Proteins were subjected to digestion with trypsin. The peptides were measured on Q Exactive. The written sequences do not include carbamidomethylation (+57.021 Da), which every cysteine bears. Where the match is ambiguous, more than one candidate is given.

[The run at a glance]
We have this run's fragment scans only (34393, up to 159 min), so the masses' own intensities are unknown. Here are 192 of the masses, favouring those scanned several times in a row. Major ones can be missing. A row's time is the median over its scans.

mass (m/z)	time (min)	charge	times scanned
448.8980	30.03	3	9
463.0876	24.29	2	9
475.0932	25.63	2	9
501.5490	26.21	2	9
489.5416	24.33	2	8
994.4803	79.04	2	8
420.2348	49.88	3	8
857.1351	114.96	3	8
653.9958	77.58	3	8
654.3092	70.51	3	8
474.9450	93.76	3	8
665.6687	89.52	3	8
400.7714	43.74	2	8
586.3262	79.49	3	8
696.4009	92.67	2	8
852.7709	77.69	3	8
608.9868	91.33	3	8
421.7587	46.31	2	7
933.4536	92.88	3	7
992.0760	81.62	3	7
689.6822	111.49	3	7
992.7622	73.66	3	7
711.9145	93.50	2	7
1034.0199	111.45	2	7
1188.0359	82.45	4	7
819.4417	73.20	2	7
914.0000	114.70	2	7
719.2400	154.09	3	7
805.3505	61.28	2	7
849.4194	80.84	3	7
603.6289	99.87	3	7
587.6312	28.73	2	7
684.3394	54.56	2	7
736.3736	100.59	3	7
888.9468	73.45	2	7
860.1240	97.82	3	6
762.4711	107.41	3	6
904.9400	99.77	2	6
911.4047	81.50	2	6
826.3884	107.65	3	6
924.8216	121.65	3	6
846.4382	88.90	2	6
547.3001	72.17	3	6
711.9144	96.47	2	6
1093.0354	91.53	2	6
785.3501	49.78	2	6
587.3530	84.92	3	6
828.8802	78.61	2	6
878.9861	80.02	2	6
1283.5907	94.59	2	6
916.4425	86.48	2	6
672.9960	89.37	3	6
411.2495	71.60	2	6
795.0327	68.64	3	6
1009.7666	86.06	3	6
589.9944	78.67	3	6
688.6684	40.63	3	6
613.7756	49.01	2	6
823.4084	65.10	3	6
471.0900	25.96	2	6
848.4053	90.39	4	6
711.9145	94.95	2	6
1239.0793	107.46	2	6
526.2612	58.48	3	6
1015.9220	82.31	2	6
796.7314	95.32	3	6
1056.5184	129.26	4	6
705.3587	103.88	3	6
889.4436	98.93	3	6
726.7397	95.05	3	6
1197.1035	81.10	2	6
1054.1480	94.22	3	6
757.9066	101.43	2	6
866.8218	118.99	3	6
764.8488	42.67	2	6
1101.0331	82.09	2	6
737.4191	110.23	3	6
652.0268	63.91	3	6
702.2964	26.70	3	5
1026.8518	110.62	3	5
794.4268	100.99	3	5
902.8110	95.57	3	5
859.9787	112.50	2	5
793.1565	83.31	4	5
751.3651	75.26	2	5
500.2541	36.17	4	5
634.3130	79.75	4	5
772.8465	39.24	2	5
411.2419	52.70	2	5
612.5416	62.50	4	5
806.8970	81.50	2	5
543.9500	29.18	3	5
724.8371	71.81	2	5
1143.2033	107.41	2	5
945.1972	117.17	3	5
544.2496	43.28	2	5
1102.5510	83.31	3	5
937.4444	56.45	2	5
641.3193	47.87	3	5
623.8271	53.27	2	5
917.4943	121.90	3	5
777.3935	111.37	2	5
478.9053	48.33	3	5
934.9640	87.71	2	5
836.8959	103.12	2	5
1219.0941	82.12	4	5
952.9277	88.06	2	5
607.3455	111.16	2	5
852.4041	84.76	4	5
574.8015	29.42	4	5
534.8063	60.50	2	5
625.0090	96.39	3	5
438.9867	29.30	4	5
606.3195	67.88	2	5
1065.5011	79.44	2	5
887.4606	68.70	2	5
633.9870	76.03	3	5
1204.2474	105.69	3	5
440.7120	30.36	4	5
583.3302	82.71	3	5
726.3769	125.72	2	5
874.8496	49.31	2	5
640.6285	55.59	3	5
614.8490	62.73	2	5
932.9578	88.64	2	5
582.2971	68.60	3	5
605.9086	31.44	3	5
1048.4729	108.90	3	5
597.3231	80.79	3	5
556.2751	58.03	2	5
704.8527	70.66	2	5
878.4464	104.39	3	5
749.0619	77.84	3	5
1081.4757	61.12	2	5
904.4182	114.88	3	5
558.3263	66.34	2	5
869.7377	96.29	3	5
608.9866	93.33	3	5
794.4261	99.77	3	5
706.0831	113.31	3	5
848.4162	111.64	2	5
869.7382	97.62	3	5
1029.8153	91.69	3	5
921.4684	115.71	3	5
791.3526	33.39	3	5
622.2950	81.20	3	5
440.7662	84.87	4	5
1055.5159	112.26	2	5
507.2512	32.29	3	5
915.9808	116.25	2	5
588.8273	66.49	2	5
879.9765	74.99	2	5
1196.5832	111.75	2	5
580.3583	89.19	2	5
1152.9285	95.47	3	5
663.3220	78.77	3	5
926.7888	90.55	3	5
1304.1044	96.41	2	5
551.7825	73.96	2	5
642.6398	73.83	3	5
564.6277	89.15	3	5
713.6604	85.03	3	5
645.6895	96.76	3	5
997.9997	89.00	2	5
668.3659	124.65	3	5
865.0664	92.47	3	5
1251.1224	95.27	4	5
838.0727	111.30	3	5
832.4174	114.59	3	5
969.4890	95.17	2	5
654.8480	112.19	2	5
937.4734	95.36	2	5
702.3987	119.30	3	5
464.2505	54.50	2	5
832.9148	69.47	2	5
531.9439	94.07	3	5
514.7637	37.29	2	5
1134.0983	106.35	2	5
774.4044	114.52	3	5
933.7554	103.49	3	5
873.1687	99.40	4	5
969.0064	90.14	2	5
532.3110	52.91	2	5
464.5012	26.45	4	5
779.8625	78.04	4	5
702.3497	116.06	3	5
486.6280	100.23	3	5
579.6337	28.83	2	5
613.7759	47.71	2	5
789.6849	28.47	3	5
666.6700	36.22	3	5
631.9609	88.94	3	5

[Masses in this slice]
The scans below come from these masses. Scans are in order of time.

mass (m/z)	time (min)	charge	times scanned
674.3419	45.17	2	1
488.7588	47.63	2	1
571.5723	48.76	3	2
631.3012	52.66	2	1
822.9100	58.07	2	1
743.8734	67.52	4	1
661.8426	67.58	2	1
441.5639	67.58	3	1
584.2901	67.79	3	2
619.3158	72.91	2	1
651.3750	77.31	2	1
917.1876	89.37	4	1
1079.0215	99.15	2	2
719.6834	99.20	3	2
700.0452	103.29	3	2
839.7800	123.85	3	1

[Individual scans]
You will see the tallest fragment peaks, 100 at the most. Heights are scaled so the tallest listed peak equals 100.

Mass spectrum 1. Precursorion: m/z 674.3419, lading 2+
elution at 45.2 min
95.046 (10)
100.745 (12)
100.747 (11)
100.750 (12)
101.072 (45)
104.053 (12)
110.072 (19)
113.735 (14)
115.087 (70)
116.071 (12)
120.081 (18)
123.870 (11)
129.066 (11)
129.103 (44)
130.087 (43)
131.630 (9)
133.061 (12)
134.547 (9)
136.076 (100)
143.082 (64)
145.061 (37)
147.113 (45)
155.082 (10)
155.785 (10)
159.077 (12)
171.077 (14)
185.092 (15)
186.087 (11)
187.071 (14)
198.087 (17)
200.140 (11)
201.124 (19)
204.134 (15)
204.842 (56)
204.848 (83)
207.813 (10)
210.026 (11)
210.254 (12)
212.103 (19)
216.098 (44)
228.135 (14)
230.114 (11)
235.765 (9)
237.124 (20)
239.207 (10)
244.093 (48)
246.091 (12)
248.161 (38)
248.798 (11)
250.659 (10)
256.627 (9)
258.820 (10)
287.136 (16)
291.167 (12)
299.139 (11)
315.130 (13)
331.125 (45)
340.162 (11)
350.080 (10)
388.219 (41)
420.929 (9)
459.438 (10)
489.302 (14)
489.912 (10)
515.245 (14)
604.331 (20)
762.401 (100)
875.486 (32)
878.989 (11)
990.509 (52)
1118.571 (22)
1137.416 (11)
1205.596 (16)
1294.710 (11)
Ions assigned:
147.113: y1 +K
248.161: y2 +T
489.302: y4 +QL
604.331: y5 +D
762.401: y7 +SA
875.486: y8 +L
990.509: y9 +D
1118.571: y11 +GA
1205.596: y12 +S
143.082: b2 +AA
230.114: b3 +S
287.136: b4 +G
129.103: y1-H2O
130.087: y1-NH3
212.103: b3-H2O
340.162: b5-H2O
115.087: a2
198.087: int(ASG-H2O)
216.098: int(ASG)
244.093: int(GAD)
315.130: int(ADQ)
331.125: int(SGAD)
101.072: immonium Q
Sequence: AASGADLSADQLTK
Assignment confidence: very high

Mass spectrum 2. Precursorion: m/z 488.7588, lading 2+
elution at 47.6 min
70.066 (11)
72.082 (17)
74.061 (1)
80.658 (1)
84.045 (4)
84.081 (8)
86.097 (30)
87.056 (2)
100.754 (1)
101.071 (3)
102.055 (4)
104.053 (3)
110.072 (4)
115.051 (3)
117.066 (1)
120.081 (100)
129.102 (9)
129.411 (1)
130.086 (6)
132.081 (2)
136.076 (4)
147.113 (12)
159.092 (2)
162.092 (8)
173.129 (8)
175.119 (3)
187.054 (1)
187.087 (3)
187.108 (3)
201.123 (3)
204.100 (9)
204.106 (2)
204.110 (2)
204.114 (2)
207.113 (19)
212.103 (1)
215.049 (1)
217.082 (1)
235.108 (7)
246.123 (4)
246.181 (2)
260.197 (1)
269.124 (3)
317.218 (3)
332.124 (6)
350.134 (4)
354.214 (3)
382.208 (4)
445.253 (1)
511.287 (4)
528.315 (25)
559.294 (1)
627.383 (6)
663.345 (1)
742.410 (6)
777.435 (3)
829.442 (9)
Ions assigned:
147.113: y1 +K
260.197: y2 +L
317.218: y3 +G
528.315: y5 +PN
627.383: y6 +V
742.410: y7 +D
829.442: y8 +S
235.108: b2 +FS
350.134: b3 +D
129.102: y1-H2O
130.086: y1-NH3
511.287: y5-NH3
332.124: b3-H2O
207.113: a2
212.103: int(PN)
269.124: int(PNG)
382.208: int(PNGL)
70.066: immonium P
72.082: immonium V
84.081: immonium K-NH3
86.097: immonium L/I
87.056: immonium N
120.081: immonium F
Sequence: FSDVPNGLK
Assignment confidence: very high

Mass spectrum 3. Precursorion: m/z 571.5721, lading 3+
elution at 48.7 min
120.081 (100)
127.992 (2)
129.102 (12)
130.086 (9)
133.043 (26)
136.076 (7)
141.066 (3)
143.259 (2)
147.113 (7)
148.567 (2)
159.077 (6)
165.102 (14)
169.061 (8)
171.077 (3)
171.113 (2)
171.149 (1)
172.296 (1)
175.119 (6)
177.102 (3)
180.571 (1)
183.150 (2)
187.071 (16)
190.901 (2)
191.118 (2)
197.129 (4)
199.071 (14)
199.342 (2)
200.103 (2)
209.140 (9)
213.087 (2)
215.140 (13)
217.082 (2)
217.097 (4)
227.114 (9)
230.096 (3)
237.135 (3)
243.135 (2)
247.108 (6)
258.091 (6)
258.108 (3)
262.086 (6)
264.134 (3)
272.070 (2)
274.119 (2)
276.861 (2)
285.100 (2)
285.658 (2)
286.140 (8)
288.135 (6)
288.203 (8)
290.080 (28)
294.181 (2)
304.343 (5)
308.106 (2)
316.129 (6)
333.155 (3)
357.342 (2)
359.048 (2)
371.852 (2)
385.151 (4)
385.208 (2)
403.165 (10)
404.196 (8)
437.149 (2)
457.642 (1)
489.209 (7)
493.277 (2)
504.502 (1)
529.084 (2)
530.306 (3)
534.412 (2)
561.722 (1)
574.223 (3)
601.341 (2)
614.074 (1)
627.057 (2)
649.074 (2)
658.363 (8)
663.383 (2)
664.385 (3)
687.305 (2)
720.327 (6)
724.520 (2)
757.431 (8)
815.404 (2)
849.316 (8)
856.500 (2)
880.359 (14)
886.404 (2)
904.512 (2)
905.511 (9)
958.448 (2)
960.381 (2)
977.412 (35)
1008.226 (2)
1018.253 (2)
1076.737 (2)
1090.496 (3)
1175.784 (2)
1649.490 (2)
Ions assigned:
147.113: y1 +K
404.196: y3 +PC
720.327: y5 +CR
880.359: y6 +C
977.412: y7 +P
489.209: y7++
1090.496: y8 +L
187.071: b2 +EG
129.102: y1-H2O
130.086: y1-NH3
960.381: y7-NH3
169.061: b2-H2O
316.129: b3-H2O
159.077: a2
385.151: int(CEL-H2O)
403.165: int(CEL)
437.149: int(FCE)
574.223: int(PCCR)
120.081: immonium F
133.043: immonium C(cam)
Sequence: EGFCELPCCRPCK
Assignment confidence: very high

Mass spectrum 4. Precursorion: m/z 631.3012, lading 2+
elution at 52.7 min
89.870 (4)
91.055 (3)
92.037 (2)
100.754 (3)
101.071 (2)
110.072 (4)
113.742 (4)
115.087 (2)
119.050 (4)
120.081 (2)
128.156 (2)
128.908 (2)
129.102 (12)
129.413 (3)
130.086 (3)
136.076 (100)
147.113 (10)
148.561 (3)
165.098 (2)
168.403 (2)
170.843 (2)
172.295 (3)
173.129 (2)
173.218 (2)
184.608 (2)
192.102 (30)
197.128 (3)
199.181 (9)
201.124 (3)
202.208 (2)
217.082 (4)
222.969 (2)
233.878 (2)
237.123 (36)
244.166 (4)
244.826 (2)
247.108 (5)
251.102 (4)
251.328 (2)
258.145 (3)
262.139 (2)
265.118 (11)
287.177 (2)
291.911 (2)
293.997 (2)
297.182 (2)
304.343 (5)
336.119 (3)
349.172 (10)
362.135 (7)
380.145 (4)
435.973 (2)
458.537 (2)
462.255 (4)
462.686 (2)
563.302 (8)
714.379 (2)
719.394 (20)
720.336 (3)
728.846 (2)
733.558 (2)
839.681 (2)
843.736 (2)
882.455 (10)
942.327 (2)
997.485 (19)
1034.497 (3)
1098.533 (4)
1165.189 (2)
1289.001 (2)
Ions assigned:
147.113: y1 +K
262.139: y2 +D
349.172: y3 +S
462.255: y4 +L
563.302: y5 +T
719.394: y7 +GV
882.455: y8 +Y
997.485: y9 +D
1098.533: y10 +T
265.118: b2 +YT
380.145: b3 +D
129.102: y1-H2O
130.086: y1-NH3
247.108: b2-H2O
362.135: b3-H2O
237.123: a2
173.129: int(VT-CO)
201.124: int(VT)
217.082: int(TD)
258.145: int(GVT)
336.119: int(DYG)
136.076: immonium Y
Sequence: YTDYGVTLSDK
Assignment confidence: very high

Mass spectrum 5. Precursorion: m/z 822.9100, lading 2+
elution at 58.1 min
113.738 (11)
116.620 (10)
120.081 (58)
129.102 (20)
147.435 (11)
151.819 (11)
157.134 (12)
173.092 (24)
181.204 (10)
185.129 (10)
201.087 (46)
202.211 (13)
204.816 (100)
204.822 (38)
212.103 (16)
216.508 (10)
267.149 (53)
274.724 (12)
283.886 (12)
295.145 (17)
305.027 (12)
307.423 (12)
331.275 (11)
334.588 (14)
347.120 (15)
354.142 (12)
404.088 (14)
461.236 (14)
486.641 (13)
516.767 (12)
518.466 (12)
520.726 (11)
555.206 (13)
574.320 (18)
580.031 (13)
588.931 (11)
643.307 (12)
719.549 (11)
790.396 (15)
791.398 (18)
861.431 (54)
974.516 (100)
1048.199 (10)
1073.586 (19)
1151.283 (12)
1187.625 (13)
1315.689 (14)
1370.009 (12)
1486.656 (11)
Ions assigned:
461.236: y4
574.320: y5 +I
790.396: y7 +TD
861.431: y8 +A
974.516: y9 +L
1073.586: y10 +V
1187.625: y11 +N
1315.689: y13 +GA
201.087: b2 +AE
129.102: y1-H2O
555.206: b6-NH3
173.092: a2
Sequence: AEEGANVLATDINAEK
Assignment confidence: very high

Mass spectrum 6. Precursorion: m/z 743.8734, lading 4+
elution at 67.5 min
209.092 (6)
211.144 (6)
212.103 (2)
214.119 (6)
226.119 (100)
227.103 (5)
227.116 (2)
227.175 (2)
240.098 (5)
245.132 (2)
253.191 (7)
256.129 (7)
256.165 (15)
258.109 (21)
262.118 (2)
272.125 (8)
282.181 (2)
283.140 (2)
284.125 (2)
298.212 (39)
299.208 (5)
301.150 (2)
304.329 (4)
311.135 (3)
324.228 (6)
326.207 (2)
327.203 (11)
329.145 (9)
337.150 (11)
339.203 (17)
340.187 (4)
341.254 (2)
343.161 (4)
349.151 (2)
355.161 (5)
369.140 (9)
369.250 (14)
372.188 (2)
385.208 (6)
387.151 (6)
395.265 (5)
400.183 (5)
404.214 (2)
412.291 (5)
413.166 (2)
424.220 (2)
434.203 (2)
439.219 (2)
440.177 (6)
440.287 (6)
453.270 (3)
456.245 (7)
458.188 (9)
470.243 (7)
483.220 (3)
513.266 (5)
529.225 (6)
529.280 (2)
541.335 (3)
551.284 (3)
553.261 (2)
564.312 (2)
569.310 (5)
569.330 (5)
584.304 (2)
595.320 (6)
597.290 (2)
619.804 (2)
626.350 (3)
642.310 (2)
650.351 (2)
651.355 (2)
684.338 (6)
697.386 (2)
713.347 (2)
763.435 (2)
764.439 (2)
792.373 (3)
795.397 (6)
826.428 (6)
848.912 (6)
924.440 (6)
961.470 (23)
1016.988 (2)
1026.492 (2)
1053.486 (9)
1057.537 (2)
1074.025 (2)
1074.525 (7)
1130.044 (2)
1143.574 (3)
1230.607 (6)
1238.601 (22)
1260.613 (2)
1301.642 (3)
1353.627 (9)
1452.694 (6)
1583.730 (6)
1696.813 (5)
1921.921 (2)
Ions assigned:
439.219: y3 +YEK
595.320: y4 +R
795.397: y6 +AE
924.440: y7 +E
1053.486: y8 +E
1238.601: y10 +GK
619.804: y10++
1353.627: y11 +D
1452.694: y12 +V
1583.730: y13 +M
792.373: y13++
1696.813: y14 +I
848.912: y14++
1921.921: y16 +PQ
961.470: y16++
1074.025: y18++ +PQ
298.212: b3 +ALL
369.250: b4 +A
440.287: b5 +A
569.330: b6 +E
626.350: b7 +G
697.386: b8 +A
826.428: b9 +E
1016.988: y17-NH3++
341.254: a4
412.291: a5
541.335: a6
240.098: int(AEG-H2O)
256.165: int(LAA)
258.109: int(AEG)
272.125: int(AAE)
301.150: int(DGK)
329.145: int(AAEG)
337.150: int(EPQ-H2O)
339.203: int(PQI)
355.161: int(EPQ)
385.208: int(LAAE)
387.151: int(EGAE)
470.243: int(PQIM)
564.312: int(PQPQI)
569.310: int(PQIMV)
684.338: int(PQIMVD)
Sequence: ALLAAEGAEPQPQIMVDGKEEAERYEK
Assignment confidence: very high

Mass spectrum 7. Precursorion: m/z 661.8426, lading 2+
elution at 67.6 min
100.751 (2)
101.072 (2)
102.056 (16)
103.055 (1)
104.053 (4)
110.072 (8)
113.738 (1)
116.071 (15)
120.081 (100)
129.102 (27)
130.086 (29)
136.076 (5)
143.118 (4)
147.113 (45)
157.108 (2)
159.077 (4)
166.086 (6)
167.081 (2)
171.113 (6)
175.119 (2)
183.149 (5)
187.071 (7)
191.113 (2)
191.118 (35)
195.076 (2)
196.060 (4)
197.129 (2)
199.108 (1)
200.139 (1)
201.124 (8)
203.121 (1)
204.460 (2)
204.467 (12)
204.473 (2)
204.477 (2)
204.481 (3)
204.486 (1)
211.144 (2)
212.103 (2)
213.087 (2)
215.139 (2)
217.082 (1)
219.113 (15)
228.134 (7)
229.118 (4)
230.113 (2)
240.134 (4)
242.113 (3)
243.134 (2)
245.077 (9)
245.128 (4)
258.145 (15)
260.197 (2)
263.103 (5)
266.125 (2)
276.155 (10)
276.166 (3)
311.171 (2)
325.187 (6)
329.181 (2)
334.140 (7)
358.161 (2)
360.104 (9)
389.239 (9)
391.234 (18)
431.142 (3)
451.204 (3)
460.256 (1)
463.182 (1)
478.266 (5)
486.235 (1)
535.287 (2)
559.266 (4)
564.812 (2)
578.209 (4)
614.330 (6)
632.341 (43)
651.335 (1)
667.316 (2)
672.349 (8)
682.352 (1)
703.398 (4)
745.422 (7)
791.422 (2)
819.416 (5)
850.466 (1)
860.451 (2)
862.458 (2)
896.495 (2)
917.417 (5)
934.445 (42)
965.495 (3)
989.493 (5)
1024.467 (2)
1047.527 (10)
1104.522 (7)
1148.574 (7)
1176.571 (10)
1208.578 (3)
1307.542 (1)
Ions assigned:
147.113: y1 +K
276.155: y2 +E
389.239: y3 +L
651.335: y5 +FD
559.266: b4
672.349: b5 +I
819.416: b6 +F
934.445: b7 +D
1047.527: b8 +L
1176.571: b9 +E
129.102: y1-H2O
130.086: y1-NH3
258.145: y2-H2O
1148.574: y9-H2O
917.417: b7-NH3
791.422: a6
201.124: int(DL-CO)
215.139: int(EI-CO)
229.118: int(DL)
243.134: int(EI)
263.103: int(FD)
358.161: int(DLE)
102.056: immonium E
120.081: immonium F
Sequence: RLCEIFDLEK
Assignment confidence: very high

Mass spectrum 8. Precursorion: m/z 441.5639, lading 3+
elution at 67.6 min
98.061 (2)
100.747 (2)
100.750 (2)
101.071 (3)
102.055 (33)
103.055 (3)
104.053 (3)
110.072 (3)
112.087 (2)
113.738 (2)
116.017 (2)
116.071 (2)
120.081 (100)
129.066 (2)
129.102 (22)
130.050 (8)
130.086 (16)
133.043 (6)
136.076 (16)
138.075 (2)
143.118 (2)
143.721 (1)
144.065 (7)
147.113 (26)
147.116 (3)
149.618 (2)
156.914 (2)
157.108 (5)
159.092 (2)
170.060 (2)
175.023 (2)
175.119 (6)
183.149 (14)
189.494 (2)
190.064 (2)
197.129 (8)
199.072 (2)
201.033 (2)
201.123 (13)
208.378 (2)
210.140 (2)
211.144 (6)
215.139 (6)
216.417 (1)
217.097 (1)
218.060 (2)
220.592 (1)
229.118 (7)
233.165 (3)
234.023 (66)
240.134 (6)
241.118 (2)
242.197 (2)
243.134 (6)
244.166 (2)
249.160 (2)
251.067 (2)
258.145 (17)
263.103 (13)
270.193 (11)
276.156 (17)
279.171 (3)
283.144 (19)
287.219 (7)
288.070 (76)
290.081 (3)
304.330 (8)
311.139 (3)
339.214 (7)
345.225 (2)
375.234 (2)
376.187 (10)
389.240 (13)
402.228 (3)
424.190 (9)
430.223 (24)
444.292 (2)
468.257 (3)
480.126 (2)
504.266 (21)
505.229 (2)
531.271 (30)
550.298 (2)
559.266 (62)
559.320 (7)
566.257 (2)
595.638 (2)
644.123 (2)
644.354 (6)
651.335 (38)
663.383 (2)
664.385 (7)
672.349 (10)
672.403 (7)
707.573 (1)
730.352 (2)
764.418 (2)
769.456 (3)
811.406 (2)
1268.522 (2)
The same neutral mass as scan 7, at another charge and at about the same time. The peaks in common include scan 7's b4, b5, y1, y2, y3 and y5.
Ions assigned:
147.113: y1 +K
276.156: y2 +E
389.240: y3 +L
504.266: y4 +D
651.335: y5 +F
764.418: y6 +I
270.193: b2 +RL
430.223: b3 +C
559.266: b4 +E
672.349: b5 +I
129.102: y1-H2O
130.086: y1-NH3
258.145: y2-H2O
242.197: a2
402.228: a3
531.271: a4
644.354: a5
376.187: int(IFD)
505.229: int(EIFD)
102.055: immonium E
112.087: immonium R-NH3
120.081: immonium F
133.043: immonium C(cam)
Sequence: RLCEIFDLEK
Assignment confidence: very high

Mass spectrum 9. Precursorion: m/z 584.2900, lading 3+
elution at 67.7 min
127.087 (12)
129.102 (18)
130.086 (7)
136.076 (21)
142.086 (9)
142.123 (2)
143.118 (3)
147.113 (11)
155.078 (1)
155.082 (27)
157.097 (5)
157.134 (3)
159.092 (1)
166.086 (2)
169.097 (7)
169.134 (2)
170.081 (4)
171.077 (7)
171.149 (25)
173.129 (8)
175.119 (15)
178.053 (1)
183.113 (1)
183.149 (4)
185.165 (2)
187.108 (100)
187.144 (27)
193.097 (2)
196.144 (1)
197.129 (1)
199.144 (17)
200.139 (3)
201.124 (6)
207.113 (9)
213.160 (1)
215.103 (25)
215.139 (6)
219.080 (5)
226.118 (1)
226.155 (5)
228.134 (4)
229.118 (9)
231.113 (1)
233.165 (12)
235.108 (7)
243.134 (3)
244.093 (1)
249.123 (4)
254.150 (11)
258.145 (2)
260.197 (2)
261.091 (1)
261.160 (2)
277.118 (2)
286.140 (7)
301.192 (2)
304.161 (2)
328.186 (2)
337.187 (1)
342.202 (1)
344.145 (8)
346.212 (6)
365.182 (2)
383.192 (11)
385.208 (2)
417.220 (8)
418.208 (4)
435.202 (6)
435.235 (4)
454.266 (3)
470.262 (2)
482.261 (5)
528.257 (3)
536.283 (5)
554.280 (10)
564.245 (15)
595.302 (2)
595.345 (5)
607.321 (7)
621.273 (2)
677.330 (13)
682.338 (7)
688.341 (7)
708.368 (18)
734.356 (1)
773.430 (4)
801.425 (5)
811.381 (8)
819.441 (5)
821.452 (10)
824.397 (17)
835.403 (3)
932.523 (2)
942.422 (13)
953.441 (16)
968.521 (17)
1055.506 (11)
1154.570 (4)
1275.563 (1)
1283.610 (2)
Ions assigned:
175.119: y1 +R
417.220: y3 +QN
554.280: y4 +H
682.338: y5 +Q
811.381: y6 +E
942.422: y7 +M
1055.506: y8 +L
528.257: y8++
1154.570: y9 +V
1283.610: y10 +E
215.103: b2 +DV
187.108: a2
254.150: int(VPG)
286.140: int(GVE)
328.186: int(VEV)
342.202: int(EVL)
383.192: int(PGVE)
385.208: int(GVEV)
482.261: int(PGVEV)
595.345: int(PGVEVL)
Sequence: DVPGVEVLMEQHQNR
Assignment confidence: very high

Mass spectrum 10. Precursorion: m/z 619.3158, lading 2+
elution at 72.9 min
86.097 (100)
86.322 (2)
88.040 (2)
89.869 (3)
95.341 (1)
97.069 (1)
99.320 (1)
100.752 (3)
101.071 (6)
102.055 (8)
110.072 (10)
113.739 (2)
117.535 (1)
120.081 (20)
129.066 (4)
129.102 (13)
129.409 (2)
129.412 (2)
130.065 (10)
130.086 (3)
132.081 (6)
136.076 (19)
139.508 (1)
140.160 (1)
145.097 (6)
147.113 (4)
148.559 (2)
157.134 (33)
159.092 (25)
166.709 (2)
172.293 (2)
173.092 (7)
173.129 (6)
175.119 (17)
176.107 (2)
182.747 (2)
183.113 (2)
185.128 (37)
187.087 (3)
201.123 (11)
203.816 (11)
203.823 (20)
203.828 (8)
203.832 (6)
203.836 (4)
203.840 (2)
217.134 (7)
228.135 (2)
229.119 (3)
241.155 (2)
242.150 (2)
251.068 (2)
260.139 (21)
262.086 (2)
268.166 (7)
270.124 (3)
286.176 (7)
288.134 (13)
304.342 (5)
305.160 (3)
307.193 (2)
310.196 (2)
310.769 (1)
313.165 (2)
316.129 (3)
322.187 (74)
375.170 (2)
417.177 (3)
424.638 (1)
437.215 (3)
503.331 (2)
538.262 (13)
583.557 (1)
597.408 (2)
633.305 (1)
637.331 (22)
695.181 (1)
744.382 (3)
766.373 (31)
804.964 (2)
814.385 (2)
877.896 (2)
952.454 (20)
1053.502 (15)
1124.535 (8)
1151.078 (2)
Ions assigned:
175.119: y1 +R
322.187: y2 +F
437.215: y3 +D
538.262: y4 +T
637.331: y5 +V
766.373: y6 +E
952.454: y7 +W
1053.502: y8 +T
1124.535: y9 +A
185.128: b2 +IA
286.176: b3 +T
305.160: y2-NH3
268.166: b3-H2O
157.134: a2
145.097: int(AT-CO)
173.092: int(AT)
173.129: int(VT-CO)
183.113: int(VT-H2O)
201.123: int(VT)
229.119: int(EV)
260.139: int(TW-CO)
270.124: int(TW-H2O)
288.134: int(TW)
316.129: int(WE)
417.177: int(TWE)
86.097: immonium L/I
88.040: immonium D
102.055: immonium E
120.081: immonium F
159.092: immonium W
Sequence: IATWEVTDFR
Assignment confidence: very high

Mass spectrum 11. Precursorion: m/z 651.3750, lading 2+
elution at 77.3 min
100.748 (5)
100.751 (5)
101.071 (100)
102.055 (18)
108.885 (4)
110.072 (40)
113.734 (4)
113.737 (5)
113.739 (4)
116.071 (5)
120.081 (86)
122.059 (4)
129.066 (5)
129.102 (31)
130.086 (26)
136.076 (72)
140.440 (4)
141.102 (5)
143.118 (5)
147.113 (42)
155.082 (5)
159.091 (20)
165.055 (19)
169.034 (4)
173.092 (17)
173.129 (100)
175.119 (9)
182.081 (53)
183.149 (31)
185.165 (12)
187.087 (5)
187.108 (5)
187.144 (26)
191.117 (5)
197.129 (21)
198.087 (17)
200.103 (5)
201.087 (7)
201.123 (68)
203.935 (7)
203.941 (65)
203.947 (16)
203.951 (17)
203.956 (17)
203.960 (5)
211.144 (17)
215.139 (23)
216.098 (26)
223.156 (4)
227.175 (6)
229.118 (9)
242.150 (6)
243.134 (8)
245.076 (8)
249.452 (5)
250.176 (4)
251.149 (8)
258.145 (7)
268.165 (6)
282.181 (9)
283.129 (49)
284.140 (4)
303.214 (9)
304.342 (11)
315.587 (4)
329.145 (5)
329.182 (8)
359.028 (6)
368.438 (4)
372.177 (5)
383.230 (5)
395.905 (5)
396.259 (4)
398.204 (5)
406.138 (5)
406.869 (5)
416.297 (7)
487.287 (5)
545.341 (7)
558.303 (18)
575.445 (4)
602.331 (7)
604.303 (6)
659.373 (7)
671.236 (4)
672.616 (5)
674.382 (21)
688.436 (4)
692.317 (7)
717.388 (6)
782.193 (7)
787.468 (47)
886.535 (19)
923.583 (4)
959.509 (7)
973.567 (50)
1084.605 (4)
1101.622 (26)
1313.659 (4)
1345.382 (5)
Ions assigned:
175.119: y1 +R
303.214: y2 +K
545.341: y4 +LE
674.382: y5 +E
886.535: y7 +LV
973.567: y8 +S
487.287: y8++
1101.622: y9 +Q
201.123: b2 +LS
329.182: b3 +Q
1084.605: y9-NH3
398.204: b4-H2O
173.129: a2
372.177: int(ELE)
101.071: immonium Q
102.055: immonium E
Sequence: LSQSLVELEKR
Assignment confidence: high
Competing matches: LSQSVLELEKR (very low)

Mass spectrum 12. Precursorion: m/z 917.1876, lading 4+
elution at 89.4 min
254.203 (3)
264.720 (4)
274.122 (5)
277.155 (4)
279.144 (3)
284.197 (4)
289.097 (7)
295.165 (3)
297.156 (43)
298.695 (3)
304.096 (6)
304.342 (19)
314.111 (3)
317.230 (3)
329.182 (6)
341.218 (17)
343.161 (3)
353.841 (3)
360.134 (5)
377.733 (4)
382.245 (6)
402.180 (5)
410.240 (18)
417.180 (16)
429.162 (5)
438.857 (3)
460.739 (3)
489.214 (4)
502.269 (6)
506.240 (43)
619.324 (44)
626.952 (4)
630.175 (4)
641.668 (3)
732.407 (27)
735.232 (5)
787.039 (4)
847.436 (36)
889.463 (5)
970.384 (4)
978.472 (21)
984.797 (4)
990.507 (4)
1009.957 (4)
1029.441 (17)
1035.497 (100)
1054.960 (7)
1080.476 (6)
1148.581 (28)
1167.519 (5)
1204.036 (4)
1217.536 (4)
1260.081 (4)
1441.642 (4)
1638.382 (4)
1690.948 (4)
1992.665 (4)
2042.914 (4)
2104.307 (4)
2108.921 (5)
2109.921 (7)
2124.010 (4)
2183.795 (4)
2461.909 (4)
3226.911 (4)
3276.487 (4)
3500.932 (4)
Ions assigned:
506.240: y4
619.324: y5 +I
732.407: y6 +I
847.436: y7 +D
978.472: y8 +M
1035.497: y9 +G
1148.581: y10 +L
284.197: b3 +AIV
1029.441: b9
1441.642: b13
2108.921: b18
1054.960: b18++
1167.519: b20++ +PQ
329.182: y3-NH3
489.214: y4-NH3
274.122: int(CI)
289.097: int(CQ)
297.156: int(PQA)
304.096: int(GMD)
360.134: int(CQA)
402.180: int(ICQ)
410.240: int(IPQA)
417.180: int(LGMD)
2109.921: b18 isotope
Sequence: AIVDCGFEHPSEVQHECIPQAILGMDIICQAK
Assignment confidence: high

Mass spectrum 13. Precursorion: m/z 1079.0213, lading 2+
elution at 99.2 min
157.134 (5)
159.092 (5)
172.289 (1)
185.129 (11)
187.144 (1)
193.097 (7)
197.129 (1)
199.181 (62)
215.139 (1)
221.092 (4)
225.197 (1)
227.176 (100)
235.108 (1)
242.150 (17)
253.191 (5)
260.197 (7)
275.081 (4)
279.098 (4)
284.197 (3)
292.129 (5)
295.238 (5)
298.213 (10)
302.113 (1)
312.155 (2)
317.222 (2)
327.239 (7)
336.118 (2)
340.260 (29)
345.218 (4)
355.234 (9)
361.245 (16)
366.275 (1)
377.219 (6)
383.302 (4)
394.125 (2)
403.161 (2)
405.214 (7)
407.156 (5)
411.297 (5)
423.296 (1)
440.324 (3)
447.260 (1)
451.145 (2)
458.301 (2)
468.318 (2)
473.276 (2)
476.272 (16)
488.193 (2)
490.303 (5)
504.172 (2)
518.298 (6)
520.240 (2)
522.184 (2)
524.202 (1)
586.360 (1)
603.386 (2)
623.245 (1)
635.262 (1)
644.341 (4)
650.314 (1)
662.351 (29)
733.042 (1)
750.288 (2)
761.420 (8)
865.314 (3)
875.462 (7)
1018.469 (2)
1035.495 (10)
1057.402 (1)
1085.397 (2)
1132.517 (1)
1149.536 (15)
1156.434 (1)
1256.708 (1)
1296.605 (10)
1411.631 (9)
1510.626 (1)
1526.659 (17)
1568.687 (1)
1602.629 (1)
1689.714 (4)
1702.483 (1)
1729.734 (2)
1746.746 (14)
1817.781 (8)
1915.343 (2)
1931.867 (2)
Ions assigned:
260.197: y2 +LK
361.245: y3 +T
476.272: y4 +D
662.351: y5 +W
761.420: y6 +V
875.462: y7 +N
1035.495: y8 +C
1149.536: y9 +N
1296.605: y10 +F
1411.631: y11 +D
1526.659: y12 +D
1689.714: y13 +Y
1746.746: y14 +G
1817.781: y15 +A
227.176: b2 +LL
340.260: b3 +L
411.297: b4 +A
468.318: b5 +G
644.341: y5-H2O
1018.469: y8-NH3
1132.517: y9-NH3
199.181: a2
383.302: a4
440.324: a5
157.134: int(LA-CO)
185.129: int(LA)
187.144: int(TL-CO)
193.097: int(GY-CO)
197.129: int(TL-H2O)
215.139: int(TL)
221.092: int(GY)
242.150: int(LAG)
275.081: int(NC)
279.098: int(YD)
292.129: int(AGY)
298.213: int(LLA)
302.113: int(WD)
336.118: int(GYD)
355.234: int(LLAG)
394.125: int(YDD)
403.161: int(WDT)
405.214: int(LAGY)
407.156: int(AGYD)
451.145: int(GYDD)
488.193: int(NCNV)
159.092: immonium W
Sequence: LLLAGYDDFNCNVWDTLK
Assignment confidence: very high

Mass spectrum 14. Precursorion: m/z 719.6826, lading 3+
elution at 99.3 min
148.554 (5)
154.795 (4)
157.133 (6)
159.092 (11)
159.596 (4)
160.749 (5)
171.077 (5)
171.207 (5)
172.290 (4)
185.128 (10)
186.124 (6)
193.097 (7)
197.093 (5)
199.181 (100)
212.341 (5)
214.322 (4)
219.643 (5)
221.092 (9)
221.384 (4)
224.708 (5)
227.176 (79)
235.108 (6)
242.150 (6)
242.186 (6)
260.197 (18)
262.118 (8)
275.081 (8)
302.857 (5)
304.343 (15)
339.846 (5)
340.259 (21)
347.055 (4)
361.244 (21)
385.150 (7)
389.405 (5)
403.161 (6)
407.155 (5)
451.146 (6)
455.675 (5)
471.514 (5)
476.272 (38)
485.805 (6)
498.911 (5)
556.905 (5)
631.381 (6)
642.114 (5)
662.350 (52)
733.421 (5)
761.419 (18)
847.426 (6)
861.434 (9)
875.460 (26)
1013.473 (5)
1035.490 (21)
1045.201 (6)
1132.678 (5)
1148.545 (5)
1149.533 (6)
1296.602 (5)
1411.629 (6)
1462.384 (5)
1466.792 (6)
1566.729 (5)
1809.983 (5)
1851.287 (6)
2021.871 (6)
Same neutral mass as scan 13, in a different charge state and at about the same time. Shared peaks include that scan's y4, y5, y6, y7, y8, y9, y10 and y11.
Ions assigned:
260.197: y2 +LK
361.244: y3 +T
476.272: y4 +D
662.350: y5 +W
761.419: y6 +V
875.460: y7 +N
1035.490: y8 +C
1149.533: y9 +N
1296.602: y10 +F
1411.629: y11 +D
227.176: b2 +LL
340.259: b3 +L
631.381: b6 +AGY
861.434: b8 +DD
242.186: y2-H2O
1013.473: y17-H2O++
199.181: a2
157.133: int(LA-CO)
185.128: int(LA)
193.097: int(GY-CO)
221.092: int(GY)
242.150: int(LAG)
262.118: int(FN)
275.081: int(NC)
385.150: int(WDT-H2O)
403.161: int(WDT)
407.155: int(AGYD)
451.146: int(GYDD)
159.092: immonium W
Sequence: LLLAGYDDFNCNVWDTLK
Assignment confidence: very high

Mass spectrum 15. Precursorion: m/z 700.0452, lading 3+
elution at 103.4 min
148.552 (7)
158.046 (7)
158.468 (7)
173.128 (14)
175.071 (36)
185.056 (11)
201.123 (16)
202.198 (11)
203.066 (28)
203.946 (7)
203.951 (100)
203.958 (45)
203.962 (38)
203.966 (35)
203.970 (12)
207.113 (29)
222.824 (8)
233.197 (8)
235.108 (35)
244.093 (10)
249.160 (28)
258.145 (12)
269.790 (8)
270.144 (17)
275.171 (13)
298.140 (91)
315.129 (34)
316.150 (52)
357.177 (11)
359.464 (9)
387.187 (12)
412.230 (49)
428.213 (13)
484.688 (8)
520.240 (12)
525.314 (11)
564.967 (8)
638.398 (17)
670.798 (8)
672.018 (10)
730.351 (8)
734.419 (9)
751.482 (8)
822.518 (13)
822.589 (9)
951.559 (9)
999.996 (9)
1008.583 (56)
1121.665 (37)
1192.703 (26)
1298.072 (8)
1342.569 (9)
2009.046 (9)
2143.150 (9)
Ions assigned:
275.171: y2 +QK
412.230: y3 +H
525.314: y4 +L
638.398: y5 +L
751.482: y6 +L
822.518: y7 +A
951.559: y8 +E
1008.583: y9 +G
1121.665: y10 +L
1192.703: y11 +A
203.066: b2 +DS
316.150: b3 +L
387.187: b4 +A
258.145: y2-NH3
185.056: b2-H2O
298.140: b3-H2O
175.071: a2
173.128: int(SL-CO)
201.123: int(SL)
207.113: int(AY-CO)
235.108: int(AY)
244.093: int(DQ)
315.129: int(DQA)
357.177: int(LDQ)
428.213: int(LDQA)
520.240: int(YLDQ)
Sequence: DSLAYLDQALGEALLLHQK
Assignment confidence: very high

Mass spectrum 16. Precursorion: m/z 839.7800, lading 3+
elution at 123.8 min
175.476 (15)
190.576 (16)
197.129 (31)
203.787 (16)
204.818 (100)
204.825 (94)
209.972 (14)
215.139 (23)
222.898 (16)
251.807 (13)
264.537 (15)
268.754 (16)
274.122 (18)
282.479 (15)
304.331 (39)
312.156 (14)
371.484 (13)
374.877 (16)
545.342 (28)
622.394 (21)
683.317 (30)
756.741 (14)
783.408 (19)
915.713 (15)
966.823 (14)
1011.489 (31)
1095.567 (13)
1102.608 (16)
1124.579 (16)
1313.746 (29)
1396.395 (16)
Ions assigned:
683.317: y5
1011.489: y8 +SQI
1124.579: y9 +L
274.122: b2 +LC
783.408: b7
Sequence: LCELPVAVAAIQQLSQIYNCVK
Assignment confidence: low

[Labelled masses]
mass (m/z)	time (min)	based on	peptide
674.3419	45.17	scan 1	AASGADLSADQLTK
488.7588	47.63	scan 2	FSDVPNGLK
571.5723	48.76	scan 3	EGFCELPCCRPCK
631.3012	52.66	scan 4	YTDYGVTLSDK
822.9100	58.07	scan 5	AEEGANVLATDINAEK
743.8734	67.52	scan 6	ALLAAEGAEPQPQIMVDGKEEAERYEK
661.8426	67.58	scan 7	RLCEIFDLEK
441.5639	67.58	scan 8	RLCEIFDLEK
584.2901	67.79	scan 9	DVPGVEVLMEQHQNR
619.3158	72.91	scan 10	IATWEVTDFR
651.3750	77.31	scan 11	LSQSLVELEKR
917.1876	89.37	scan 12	AIVDCGFEHPSEVQHECIPQAILGMDIICQAK
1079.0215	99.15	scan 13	LLLAGYDDFNCNVWDTLK
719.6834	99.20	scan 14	LLLAGYDDFNCNVWDTLK
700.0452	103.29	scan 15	DSLAYLDQALGEALLLHQK
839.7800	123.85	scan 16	LCELPVAVAAIQQLSQIYNCVK (uncertain)